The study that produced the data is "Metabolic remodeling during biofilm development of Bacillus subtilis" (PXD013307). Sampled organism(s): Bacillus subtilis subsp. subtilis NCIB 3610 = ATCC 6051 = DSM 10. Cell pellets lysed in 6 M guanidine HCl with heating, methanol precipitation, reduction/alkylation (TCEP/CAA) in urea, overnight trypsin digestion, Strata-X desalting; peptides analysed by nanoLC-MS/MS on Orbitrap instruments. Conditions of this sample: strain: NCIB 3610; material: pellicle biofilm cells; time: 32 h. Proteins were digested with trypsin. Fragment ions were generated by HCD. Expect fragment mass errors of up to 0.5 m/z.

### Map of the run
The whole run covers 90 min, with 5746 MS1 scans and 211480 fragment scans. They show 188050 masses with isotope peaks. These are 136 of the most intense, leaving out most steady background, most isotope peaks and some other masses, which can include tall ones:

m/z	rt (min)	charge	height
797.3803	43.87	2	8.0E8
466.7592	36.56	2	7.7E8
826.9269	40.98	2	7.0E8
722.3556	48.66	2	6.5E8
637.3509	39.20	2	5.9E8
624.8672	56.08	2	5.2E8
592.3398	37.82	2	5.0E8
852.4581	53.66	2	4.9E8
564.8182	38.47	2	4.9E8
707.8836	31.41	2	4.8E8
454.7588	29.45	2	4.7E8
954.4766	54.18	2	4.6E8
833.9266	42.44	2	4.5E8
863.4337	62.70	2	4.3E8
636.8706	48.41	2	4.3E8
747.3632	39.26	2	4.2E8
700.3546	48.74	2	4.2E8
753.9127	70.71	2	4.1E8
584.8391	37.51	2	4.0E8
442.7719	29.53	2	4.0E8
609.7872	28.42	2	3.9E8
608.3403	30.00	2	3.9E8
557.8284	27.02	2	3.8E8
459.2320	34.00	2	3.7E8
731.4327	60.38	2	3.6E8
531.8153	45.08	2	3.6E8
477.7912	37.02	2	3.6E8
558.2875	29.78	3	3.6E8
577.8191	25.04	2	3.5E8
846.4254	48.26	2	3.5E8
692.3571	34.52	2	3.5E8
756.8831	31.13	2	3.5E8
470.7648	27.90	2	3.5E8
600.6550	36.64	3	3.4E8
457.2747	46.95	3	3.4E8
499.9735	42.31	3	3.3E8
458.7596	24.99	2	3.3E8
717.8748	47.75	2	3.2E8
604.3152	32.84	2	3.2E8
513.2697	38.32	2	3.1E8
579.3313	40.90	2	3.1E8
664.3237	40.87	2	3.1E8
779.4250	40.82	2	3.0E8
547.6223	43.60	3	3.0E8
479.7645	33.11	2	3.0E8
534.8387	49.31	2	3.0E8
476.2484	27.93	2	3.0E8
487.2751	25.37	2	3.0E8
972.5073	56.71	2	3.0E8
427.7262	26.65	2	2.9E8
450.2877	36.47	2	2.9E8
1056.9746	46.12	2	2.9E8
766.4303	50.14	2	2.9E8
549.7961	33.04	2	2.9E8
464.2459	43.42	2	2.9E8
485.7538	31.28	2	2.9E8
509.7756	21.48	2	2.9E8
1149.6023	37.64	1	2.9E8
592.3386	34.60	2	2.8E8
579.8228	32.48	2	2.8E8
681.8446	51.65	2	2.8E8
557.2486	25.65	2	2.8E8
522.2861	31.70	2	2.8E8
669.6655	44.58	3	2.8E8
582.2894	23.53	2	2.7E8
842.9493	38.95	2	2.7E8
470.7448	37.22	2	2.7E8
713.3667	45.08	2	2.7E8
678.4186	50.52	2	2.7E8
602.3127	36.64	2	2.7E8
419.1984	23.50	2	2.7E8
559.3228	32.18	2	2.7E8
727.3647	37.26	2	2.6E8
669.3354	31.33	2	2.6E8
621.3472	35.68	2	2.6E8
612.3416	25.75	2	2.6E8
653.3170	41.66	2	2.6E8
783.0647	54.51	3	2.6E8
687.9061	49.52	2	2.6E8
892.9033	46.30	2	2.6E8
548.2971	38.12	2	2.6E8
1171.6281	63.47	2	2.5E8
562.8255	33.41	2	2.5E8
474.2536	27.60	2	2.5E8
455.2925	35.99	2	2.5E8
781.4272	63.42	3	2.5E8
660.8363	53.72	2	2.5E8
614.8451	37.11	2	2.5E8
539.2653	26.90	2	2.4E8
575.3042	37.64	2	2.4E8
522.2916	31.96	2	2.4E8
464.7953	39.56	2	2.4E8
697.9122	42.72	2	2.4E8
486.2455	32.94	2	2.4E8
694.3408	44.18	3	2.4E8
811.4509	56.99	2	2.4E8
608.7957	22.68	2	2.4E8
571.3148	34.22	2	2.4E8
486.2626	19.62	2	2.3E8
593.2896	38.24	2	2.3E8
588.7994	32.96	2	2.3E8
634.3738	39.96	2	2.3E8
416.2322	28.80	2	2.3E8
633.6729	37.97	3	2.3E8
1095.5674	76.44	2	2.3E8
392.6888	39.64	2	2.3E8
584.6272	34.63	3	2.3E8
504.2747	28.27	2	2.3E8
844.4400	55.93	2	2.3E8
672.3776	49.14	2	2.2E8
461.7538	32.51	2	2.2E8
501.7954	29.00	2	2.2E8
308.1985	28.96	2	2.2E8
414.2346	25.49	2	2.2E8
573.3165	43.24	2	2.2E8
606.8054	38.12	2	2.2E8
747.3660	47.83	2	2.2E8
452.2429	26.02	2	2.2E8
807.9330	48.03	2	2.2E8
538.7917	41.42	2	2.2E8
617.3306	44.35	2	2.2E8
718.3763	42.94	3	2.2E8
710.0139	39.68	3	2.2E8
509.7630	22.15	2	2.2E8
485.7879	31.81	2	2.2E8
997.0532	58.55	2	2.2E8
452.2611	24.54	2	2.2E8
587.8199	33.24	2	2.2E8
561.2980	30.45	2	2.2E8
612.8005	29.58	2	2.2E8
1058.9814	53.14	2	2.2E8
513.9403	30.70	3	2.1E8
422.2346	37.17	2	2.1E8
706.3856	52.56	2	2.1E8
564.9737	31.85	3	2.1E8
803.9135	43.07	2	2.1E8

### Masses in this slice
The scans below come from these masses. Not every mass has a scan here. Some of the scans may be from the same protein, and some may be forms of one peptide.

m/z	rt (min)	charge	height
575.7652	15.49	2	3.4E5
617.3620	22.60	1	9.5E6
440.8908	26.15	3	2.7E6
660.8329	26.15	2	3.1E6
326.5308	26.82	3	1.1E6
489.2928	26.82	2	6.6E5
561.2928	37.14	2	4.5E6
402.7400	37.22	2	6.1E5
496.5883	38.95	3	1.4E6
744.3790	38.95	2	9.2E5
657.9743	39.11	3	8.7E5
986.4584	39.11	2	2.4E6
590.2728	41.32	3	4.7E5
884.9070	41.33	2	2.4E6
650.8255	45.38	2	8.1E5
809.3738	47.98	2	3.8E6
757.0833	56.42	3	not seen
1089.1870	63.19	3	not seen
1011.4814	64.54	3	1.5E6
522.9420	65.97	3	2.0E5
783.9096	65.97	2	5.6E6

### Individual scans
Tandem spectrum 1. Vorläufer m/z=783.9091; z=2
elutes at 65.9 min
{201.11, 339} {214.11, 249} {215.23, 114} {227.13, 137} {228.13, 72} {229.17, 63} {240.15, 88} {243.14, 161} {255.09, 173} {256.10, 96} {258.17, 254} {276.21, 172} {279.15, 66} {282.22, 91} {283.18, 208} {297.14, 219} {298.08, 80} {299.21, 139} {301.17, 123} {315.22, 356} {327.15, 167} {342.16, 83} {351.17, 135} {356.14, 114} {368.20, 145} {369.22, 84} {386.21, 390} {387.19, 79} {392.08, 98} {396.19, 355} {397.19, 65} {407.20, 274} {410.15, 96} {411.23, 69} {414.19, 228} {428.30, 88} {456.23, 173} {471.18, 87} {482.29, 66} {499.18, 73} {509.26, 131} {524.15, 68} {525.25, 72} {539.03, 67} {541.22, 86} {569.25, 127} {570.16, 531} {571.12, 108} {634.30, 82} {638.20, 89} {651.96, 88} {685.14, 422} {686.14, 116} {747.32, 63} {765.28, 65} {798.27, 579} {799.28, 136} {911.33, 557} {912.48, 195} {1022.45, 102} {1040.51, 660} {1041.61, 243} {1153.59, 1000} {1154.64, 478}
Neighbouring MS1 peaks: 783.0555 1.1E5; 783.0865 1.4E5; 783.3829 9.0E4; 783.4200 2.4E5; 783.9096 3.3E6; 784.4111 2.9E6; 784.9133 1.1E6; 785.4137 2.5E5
Best hit: SIGGVLEILDYMEK
How sure: confident
Matched peaks:
201.11,b2
240.15,b3-H2O
258.17,b3
276.21,y2
297.14,b4-H2O
315.22,b4
386.21,a5
396.19,b5-H2O
407.20,y3
414.19,b5
456.23,y7++
509.26,b6-H2O
570.16,y4
571.12,y4 isotope
685.14,y5
686.14,y5 isotope
798.27,y6
799.28,y6 isotope
911.33,y7
912.48,y7 isotope
1022.45,y8-H2O
1040.51,y8
1041.61,y8 isotope
1153.59,y9
1154.64,y9 isotope

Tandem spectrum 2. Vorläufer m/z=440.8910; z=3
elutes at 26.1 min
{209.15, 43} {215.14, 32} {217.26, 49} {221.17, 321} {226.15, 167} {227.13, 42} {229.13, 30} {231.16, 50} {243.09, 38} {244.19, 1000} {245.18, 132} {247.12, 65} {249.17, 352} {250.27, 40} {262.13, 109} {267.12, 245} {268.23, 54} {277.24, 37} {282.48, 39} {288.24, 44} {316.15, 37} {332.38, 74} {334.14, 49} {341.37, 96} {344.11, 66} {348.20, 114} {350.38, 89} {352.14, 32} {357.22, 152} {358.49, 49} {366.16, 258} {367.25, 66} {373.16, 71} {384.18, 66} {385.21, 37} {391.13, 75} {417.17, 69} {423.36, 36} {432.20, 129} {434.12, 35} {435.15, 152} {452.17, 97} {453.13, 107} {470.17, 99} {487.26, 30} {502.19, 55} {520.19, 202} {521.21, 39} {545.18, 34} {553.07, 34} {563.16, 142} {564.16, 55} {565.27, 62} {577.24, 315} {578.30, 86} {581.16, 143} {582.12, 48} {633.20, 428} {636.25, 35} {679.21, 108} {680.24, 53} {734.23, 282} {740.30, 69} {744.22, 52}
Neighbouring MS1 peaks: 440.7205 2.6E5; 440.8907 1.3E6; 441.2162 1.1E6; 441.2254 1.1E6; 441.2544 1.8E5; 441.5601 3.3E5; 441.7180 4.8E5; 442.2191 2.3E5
Best hit: EHVSQYGYIPK
How sure: confident
Matched peaks:
226.15,y2-H2O
244.19,y2
267.12,b2
348.20,b3-H2O
357.22,y3
366.16,b3
367.25,b3 isotope
453.13,b4
520.19,y4
521.21,y4 isotope
563.16,b5-H2O
577.24,y5
578.30,y5 isotope
581.16,b5
582.12,b5 isotope
740.30,y6
744.22,b6

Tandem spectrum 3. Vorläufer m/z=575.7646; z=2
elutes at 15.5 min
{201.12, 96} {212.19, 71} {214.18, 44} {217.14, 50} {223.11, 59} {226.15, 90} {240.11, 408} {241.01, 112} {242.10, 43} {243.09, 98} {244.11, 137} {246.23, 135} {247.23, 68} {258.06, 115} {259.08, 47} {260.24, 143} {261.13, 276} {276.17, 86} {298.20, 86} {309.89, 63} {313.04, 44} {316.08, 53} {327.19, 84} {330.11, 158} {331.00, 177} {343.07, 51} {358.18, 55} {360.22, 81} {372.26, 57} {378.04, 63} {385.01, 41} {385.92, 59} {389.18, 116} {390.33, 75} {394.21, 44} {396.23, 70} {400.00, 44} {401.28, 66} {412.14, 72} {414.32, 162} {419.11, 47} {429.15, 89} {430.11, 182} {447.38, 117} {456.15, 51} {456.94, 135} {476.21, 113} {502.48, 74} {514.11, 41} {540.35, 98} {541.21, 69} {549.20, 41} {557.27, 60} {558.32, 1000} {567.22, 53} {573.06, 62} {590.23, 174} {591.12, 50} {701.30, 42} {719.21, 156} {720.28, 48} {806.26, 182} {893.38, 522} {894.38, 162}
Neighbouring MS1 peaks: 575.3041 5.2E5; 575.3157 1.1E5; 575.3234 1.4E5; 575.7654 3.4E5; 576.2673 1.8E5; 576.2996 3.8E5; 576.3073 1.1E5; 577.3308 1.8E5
Best hit: EQSSENSEIK
How sure: confident
Matched peaks:
240.11,b2-H2O
243.09,y2-NH3
258.06,b2
260.24,y2
360.22,y6++
372.26,y3-NH3
389.18,y3
447.38,y8++
476.21,y4
590.23,y5
591.12,y5 isotope
701.30,y6-H2O
719.21,y6
720.28,y6 isotope
806.26,y7
893.38,y8
894.38,y8 isotope

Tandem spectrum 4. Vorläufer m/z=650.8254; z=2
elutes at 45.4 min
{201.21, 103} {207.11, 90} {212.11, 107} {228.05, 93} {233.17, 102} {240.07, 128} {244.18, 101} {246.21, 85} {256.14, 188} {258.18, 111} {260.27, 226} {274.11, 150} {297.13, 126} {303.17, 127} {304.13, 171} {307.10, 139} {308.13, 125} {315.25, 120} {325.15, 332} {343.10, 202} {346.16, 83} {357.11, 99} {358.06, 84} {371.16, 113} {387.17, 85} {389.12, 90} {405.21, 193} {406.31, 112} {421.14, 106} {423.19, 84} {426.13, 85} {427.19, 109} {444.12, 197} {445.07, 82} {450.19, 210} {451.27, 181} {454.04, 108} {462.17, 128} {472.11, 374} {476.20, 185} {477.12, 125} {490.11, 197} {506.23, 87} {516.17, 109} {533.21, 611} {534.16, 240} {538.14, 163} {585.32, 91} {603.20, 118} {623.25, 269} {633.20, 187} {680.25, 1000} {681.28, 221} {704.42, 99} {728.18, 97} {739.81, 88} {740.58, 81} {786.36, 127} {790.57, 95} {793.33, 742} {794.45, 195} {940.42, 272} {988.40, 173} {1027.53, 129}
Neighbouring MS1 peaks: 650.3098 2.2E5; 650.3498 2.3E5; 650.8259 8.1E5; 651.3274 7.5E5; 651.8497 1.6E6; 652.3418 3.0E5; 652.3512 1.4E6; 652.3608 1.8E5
Best hit: EGSSFLFGSEIK
How sure: confident
Matched peaks:
260.27,y2
274.11,b3
343.10,b4-H2O
371.16,y3-H2O
389.12,y3
476.20,y4
490.11,b5-H2O
516.17,y5-NH3
533.21,y5
534.16,y5 isotope
603.20,b6-H2O
680.25,y6
681.28,y6 isotope
793.33,y7
794.45,y7 isotope
940.42,y8
1027.53,y9

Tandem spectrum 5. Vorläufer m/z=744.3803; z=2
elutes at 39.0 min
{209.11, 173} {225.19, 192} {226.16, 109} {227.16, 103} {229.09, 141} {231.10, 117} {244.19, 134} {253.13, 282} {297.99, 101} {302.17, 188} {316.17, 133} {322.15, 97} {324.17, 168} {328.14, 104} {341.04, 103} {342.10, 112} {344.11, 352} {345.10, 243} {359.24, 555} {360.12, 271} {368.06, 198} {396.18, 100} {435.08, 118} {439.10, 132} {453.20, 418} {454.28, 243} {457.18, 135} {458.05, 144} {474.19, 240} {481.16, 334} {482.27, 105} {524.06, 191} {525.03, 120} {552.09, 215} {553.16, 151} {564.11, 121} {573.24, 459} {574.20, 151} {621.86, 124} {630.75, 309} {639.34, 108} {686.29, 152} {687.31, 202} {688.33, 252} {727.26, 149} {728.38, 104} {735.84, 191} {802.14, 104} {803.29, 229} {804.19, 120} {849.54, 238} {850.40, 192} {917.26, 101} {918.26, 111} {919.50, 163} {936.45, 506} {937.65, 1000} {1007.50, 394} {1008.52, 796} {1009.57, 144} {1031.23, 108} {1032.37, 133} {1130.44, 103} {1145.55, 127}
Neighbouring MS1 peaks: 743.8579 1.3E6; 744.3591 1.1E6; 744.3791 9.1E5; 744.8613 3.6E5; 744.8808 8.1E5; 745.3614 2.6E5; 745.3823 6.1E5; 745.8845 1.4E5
Best hit: IDDHASYIVDLAR
How sure: confident
Matched peaks:
229.09,b2
316.17,a3
344.11,b3
359.24,y3
453.20,a4
457.18,y4-NH3
474.19,y4
481.16,b4
482.27,b4 isotope
552.09,b5
573.24,y5
574.20,y5 isotope
630.75,y11++
639.34,b6
686.29,y6
849.54,y7
936.45,y8
1007.50,y9

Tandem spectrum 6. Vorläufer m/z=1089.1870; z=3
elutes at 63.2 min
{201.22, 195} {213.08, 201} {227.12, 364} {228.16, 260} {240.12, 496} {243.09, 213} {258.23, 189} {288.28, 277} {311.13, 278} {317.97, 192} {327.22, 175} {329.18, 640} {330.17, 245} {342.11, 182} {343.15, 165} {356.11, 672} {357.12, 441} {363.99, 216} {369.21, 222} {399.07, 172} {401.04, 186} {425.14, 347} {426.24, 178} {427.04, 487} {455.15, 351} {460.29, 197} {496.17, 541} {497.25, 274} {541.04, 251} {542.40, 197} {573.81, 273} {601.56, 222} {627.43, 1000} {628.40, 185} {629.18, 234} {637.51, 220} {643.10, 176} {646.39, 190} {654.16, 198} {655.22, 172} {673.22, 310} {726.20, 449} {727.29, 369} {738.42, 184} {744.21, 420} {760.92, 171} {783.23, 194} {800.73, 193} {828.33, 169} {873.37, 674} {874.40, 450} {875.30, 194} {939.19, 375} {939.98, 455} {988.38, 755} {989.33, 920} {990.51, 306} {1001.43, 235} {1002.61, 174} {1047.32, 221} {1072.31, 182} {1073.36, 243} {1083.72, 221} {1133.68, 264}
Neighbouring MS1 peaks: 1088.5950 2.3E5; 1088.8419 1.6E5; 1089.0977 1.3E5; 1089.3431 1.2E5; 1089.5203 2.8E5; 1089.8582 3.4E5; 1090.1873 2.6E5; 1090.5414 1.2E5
Best hit: EKAPDIEFAATTDPEEAFTDVDFVMAHIR
How sure: confident
Matched peaks:
258.23,b2
288.28,y2
311.13,b3-H2O
329.18,b3
425.14,y3
496.17,y4
541.04,b5
627.43,y5
628.40,y5 isotope
654.16,b6
726.20,y6
744.21,b14++
783.23,b7
873.37,y7
874.40,y7 isotope
939.19,y16++
988.38,y8
1001.43,b9
1002.61,b9 isotope
1047.32,y18++
1072.31,b10

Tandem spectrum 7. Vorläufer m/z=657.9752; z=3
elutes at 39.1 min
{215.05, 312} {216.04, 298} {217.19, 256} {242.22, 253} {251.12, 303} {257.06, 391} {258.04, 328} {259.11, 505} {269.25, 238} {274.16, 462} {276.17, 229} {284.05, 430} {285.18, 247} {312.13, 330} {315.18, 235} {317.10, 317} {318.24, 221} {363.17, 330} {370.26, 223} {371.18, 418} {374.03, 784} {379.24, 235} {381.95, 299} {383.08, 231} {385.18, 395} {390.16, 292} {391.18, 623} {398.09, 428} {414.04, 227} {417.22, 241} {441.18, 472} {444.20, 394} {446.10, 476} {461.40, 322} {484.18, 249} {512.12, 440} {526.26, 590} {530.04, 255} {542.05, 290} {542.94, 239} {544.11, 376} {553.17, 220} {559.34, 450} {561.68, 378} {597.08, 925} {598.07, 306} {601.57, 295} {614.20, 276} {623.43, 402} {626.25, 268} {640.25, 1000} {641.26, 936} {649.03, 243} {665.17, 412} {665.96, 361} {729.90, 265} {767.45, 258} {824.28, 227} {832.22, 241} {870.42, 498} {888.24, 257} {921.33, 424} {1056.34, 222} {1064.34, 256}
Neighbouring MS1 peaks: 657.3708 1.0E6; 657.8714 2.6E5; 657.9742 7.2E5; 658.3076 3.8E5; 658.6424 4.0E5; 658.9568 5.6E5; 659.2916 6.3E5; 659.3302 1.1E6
Best hit: YGVVGQETC[+57.0215]GPGGIAYGMR
How sure: fairly confident
Matched peaks:
363.17,y3
461.40,y9++
526.26,y4 or b10++
597.08,y5
598.07,y5 isotope
767.45,y7
824.28,y8
921.33,y9

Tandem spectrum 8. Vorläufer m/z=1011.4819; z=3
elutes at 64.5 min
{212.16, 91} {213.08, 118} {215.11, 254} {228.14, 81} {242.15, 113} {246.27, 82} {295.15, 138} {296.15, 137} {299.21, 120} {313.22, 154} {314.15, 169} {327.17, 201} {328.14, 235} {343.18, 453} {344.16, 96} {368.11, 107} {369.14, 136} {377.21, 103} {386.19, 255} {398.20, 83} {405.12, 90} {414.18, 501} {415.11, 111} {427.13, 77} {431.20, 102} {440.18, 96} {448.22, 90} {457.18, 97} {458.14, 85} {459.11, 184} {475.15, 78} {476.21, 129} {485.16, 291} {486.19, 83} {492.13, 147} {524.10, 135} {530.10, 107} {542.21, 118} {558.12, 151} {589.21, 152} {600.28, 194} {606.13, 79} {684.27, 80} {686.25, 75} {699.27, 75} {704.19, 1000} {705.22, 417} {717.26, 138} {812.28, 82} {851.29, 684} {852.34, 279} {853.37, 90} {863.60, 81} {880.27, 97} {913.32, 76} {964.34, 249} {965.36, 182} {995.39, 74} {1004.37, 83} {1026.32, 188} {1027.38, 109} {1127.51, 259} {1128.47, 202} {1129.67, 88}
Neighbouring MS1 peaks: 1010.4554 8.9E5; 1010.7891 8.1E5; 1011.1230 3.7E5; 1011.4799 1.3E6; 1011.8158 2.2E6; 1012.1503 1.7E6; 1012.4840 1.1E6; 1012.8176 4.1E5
Best hit: DVQAADPDTLPNTYLQYYLFPDDMVK
How sure: confident
Matched peaks:
215.11,b2
228.14,y2-H2O
246.27,y2
343.18,b3
377.21,y3
414.18,b4
415.11,b4 isotope
457.18,a5 or b9++
475.15,y4-NH3
485.16,b5
486.19,b5 isotope
492.13,y4
589.21,y5-H2O
600.28,b6
686.25,y6-H2O
704.19,y6
705.22,y6 isotope
812.28,b8
851.29,y7
852.34,y7 isotope
913.32,b9
964.34,y8
965.36,y8 isotope
1004.37,y16++
1026.32,b10
1027.38,b10 isotope
1127.51,y9
1128.47,y9 isotope

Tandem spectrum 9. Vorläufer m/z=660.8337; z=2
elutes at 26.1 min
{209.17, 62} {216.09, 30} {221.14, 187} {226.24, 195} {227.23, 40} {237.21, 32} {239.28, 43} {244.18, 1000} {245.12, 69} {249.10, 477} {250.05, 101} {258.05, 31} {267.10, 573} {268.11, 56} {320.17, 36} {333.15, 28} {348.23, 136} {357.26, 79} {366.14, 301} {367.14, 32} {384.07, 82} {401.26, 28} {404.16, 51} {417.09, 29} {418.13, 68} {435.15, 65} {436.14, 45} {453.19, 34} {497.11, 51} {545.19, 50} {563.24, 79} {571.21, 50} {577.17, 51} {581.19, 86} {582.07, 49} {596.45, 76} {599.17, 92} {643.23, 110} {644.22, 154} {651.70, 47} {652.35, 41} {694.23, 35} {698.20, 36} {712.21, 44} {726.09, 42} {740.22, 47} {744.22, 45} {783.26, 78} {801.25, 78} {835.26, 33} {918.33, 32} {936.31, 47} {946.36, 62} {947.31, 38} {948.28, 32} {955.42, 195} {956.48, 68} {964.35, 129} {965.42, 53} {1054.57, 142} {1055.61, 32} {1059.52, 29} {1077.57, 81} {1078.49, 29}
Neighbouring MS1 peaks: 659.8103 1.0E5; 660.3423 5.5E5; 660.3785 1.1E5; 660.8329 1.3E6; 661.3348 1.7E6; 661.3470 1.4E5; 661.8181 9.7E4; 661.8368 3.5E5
The same neutral mass as scan 2, at another charge and at about the same time. Recurring here: scan 2's b2, b3, b4, b5, b6, y2 and y3.
Best hit: EHVSQYGYIPK
How sure: confident
Matched peaks:
226.24,y2-H2O
244.18,y2
249.10,b2-H2O
267.10,b2
348.23,b3-H2O
357.26,y3
366.14,b3
367.14,b3 isotope
435.15,b4-H2O
453.19,b4
563.24,b5-H2O
581.19,b5
744.22,b6
783.26,b7-H2O
801.25,b7
946.36,b8-H2O
955.42,y8
956.48,y8 isotope
964.35,b8
965.42,b8 isotope
1054.57,y9
1055.61,y9 isotope
1059.52,b9-H2O
1077.57,b9
1078.49,b9 isotope

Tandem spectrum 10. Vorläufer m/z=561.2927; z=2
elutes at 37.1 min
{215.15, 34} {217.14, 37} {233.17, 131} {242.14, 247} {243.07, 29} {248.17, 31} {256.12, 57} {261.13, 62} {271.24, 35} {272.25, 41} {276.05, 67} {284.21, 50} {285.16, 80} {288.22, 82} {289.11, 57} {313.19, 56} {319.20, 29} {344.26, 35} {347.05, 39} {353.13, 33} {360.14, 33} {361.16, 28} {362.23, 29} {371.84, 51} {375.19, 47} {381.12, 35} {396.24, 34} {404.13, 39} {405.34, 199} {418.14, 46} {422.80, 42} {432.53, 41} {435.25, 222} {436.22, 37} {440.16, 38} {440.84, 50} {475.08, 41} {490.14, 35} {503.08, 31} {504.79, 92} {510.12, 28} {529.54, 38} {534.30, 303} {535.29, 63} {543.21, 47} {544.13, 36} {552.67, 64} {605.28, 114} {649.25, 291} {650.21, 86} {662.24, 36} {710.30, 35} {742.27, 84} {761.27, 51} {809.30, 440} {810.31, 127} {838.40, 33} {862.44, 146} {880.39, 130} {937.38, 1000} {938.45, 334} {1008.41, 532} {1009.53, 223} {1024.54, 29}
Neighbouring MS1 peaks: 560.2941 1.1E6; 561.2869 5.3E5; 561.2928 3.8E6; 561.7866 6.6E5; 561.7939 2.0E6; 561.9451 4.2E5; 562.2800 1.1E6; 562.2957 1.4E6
Best hit: IAGAC[+57.0215]DVFIR
How sure: confident
Matched peaks:
242.14,b3
285.16,a4
288.22,y2
313.19,b4
405.34,y6++
435.25,y3
436.22,y3 isotope
504.79,y9++
534.30,y4
535.29,y4 isotope
649.25,y5
650.21,y5 isotope
809.30,y6
810.31,y6 isotope
862.44,y7-H2O
880.39,y7
937.38,y8
938.45,y8 isotope
1008.41,y9
1009.53,y9 isotope

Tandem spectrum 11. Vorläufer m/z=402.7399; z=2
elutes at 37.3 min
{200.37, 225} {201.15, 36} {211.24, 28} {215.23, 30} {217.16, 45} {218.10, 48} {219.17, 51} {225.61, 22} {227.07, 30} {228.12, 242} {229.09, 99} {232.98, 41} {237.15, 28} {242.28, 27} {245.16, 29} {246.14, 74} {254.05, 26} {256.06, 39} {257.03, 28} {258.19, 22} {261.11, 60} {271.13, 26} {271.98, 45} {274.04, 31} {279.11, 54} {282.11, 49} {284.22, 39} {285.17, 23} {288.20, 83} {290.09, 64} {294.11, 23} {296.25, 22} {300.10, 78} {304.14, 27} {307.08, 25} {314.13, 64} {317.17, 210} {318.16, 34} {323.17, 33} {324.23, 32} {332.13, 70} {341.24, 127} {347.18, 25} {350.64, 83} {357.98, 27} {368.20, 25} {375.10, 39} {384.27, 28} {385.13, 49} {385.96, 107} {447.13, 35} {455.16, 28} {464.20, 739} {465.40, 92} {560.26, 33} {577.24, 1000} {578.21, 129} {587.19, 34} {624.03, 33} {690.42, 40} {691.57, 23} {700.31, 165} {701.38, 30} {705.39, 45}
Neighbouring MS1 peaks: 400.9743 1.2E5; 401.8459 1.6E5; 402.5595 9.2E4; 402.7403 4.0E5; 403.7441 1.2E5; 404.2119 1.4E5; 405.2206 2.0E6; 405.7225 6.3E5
Best hit: NLLFAAR
How sure: fairly confident
Matched peaks:
228.12,b2
246.14,y2
317.17,y3
323.17,b3-H2O
341.24,b3
464.20,y4
560.26,y5-NH3
577.24,y5
578.21,y5 isotope
690.42,y6
691.57,y6 isotope

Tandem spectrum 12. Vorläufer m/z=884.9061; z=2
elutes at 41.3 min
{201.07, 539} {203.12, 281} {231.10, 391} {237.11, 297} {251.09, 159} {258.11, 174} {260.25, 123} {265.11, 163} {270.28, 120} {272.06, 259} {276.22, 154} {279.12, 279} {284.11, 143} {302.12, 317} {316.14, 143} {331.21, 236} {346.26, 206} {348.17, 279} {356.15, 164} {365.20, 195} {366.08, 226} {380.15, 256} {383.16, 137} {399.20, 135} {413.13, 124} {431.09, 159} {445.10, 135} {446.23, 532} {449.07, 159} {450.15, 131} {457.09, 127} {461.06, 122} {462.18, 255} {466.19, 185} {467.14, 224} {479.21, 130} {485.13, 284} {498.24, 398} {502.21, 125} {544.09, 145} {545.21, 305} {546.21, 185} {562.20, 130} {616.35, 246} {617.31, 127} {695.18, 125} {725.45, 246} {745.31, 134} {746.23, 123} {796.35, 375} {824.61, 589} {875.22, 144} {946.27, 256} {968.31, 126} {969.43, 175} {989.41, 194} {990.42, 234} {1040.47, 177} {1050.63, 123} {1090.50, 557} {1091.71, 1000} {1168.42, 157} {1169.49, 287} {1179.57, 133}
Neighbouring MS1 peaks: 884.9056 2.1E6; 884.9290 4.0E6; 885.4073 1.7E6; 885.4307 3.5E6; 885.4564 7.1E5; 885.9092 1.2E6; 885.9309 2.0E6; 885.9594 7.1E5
Best hit: TEAEAVEASWNDTFAK
How sure: confident
Matched peaks:
203.12,a2
231.10,b2
284.11,b3-H2O
302.12,b3
348.17,y3-NH3
365.20,y3
413.13,b4-H2O
431.09,b4
466.19,y4
502.21,b5
695.18,y6
968.31,y8
1168.42,y10

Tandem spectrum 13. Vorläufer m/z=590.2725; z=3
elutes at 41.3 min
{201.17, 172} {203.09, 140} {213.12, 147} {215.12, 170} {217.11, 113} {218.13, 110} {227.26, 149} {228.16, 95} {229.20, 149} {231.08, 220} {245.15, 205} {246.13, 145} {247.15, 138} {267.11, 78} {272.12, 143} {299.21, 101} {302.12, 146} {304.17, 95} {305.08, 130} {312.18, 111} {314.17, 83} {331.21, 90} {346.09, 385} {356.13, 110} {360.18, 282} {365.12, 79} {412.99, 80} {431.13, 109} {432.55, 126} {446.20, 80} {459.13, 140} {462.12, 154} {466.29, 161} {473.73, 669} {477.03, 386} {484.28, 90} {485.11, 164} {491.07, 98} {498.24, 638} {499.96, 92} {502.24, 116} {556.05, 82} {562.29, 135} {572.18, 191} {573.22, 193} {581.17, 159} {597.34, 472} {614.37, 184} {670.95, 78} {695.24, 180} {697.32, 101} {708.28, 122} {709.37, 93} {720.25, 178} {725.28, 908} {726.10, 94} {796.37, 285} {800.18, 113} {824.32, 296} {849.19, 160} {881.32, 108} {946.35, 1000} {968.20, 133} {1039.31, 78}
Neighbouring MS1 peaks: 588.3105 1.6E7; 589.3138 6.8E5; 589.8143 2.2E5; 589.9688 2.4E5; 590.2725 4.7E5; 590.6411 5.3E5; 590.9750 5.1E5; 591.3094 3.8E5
The same neutral mass as scan 12, at another charge and at about the same time. Shared peaks include that scan's b2, b3, b4, b5, y3, y4 and y6.
Best hit: TEAEAVEASWNDTFAK
How sure: confident
Matched peaks:
203.09,a2
213.12,b2-H2O
231.08,b2
302.12,b3
365.12,y3
431.13,b4
466.29,y4
502.24,b5
581.17,y5
695.24,y6
725.28,y13-H2O++
881.32,y7
1039.31,y9

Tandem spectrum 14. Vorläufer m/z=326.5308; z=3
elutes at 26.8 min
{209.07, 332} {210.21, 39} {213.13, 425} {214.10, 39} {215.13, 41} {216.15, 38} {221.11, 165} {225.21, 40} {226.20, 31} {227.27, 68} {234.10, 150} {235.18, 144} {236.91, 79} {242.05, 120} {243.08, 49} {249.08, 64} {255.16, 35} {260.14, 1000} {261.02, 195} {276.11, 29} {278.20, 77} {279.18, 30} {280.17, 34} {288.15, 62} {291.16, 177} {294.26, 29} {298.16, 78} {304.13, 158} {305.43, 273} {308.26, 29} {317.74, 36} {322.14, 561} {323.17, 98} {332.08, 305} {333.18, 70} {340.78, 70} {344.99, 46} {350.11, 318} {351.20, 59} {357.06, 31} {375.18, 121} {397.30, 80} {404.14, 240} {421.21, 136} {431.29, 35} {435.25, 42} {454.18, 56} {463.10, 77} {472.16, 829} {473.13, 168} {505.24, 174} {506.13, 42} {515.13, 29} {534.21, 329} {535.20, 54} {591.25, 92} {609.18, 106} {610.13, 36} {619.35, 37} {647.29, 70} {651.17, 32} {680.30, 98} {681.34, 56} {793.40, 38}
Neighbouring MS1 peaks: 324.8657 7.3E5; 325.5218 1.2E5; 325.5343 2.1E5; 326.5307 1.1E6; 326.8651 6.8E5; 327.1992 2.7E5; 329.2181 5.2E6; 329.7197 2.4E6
Best hit: AILAHPDIK
How sure: confident
Matched peaks:
242.05,y2-H2O
260.14,y2
280.17,b3-H2O
298.16,b3
305.43,y5++
340.78,y6++
375.18,y3
397.30,y7++
472.16,y4
473.13,y4 isotope
591.25,y5-H2O
609.18,y5
610.13,y5 isotope
680.30,y6
681.34,y6 isotope
793.40,y7

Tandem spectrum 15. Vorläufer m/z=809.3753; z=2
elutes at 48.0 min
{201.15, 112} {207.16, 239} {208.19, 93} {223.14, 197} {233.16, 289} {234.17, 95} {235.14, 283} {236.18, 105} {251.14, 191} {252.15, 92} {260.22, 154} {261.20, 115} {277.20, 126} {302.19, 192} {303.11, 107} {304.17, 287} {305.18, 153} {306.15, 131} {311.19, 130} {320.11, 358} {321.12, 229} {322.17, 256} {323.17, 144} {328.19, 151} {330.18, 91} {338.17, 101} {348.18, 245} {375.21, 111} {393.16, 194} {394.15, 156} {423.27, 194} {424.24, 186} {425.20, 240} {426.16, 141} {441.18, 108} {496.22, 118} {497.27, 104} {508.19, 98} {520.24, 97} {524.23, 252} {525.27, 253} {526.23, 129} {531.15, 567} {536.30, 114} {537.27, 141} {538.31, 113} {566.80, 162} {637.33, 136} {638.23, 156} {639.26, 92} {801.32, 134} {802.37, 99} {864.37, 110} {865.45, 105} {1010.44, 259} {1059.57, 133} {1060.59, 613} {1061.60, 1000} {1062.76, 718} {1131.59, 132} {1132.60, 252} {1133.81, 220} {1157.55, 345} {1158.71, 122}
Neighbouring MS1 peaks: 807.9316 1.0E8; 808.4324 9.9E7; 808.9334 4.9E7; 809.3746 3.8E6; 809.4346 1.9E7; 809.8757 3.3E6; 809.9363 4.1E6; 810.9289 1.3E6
Best hit: EAFIFSQC[+57.0215]DMITR
How sure: fairly confident
Matched peaks:
201.15,b2
320.11,a3
330.18,b3-H2O
348.18,b3
520.24,y4
1010.44,y8
1157.55,y9
1158.71,y9 isotope

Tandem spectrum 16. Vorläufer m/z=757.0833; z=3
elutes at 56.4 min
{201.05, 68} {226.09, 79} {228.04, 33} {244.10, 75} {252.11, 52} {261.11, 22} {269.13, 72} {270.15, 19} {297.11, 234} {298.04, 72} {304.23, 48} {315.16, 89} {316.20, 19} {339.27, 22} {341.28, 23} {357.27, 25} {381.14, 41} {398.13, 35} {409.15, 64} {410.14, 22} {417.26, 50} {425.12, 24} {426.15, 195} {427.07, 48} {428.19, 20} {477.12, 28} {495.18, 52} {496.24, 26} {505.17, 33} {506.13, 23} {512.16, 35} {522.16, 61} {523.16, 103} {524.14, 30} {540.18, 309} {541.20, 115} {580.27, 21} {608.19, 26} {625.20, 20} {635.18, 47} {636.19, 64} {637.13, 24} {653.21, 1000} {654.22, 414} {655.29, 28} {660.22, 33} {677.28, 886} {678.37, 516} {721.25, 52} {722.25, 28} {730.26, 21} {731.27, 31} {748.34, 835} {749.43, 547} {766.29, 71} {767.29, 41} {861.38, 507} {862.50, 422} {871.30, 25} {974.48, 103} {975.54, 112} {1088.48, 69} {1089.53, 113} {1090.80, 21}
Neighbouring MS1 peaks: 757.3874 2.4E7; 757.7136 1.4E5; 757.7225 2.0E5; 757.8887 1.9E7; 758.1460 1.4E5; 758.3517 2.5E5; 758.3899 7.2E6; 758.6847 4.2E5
Best hit: TVPNARVARLILEDLM[+15.9949]EANK
How sure: doubtful
Matched peaks:
201.05,b2
244.10,y2-NH3
261.11,y2
315.16,y3-NH3
540.18,b10++
608.19,y5
653.21,b12++ or y11++

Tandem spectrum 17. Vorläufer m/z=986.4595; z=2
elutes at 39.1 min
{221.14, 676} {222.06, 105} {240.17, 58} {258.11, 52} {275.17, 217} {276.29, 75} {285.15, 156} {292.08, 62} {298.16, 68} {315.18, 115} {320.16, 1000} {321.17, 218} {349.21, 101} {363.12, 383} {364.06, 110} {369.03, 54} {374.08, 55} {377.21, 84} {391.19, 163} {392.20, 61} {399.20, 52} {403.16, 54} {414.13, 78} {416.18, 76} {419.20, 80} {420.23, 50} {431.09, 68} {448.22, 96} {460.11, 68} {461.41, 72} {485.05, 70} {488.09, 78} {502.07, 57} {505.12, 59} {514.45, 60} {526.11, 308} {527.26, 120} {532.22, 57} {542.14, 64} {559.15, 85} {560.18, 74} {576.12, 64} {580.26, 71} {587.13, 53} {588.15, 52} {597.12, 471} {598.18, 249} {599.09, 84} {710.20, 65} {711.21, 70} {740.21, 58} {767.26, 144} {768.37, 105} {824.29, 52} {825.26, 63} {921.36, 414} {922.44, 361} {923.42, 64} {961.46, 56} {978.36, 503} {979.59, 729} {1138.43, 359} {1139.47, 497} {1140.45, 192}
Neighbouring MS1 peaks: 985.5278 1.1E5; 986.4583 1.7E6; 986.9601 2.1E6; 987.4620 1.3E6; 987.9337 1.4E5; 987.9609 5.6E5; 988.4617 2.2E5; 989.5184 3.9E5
Same neutral mass as scan 7, in a different charge state and at about the same time. The peaks in common include that scan's y3, y5, y7, y8 and y9.
Best hit: YGVVGQETC[+57.0215]GPGGIAYGMR
How sure: confident
Matched peaks:
221.14,b2
292.08,a3
320.16,b3
363.12,y3
364.06,y3 isotope
391.19,a4
419.20,b4
448.22,a5
526.11,y4
527.26,y4 isotope
580.26,y5-NH3
587.13,b6-NH3
597.12,y5
710.20,y6
767.26,y7
824.29,y8
921.36,y9
961.46,y10-NH3
978.36,y10
1138.43,y11

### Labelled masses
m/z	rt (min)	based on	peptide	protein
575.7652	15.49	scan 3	EQSSENSEIK	glvA
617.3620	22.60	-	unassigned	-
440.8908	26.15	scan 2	EHVSQYGYIPK	glvA
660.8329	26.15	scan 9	EHVSQYGYIPK	glvA
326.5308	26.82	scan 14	AILAHPDIK	asnO
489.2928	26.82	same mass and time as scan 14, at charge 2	AILAHPDIK	asnO
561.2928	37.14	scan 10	IAGAC[+57.0215]DVFIR	glvA
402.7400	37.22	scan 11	NLLFAAR	asnO
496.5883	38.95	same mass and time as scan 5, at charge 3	IDDHASYIVDLAR	glvA
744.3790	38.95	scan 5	IDDHASYIVDLAR	glvA
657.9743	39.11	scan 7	YGVVGQETC[+57.0215]GPGGIAYGMR	glvA
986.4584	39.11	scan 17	YGVVGQETC[+57.0215]GPGGIAYGMR	glvA
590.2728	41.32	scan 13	TEAEAVEASWNDTFAK	glvA
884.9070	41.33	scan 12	TEAEAVEASWNDTFAK	glvA
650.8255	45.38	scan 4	EGSSFLFGSEIK	asnO
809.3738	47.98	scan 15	EAFIFSQC[+57.0215]DMITR	glvA
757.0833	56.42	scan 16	TVPNARVARLILEDLM[+15.9949]EANK (only a guess)	a variant or close relative of glvA, if the peptide is right
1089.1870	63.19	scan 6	EKAPDIEFAATTDPEEAFTDVDFVMAHIR	glvA
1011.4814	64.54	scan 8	DVQAADPDTLPNTYLQYYLFPDDMVK	glvA
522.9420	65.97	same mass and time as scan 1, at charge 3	SIGGVLEILDYMEK	glvA
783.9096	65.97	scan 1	SIGGVLEILDYMEK	glvA

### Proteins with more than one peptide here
- Scans 1, 2, 3, 5, 6, 7, 8, 9, 10, 12, 13, 15 and 17: 10 peptides of Maltose-6'-phosphate glucosidase (glvA, P54716). These scans cover residues 50-88, 105-137, 223-249, 252-277 and 294-329 of its 449 residues. Scan 16 may belong here too.
- Scans 4, 11 and 14: 3 peptides of Asparagine synthetase [glutamine-hydrolyzing] 3 (asnO, O05272). These scans cover residues 135-141 and 154-174 of its 614 residues.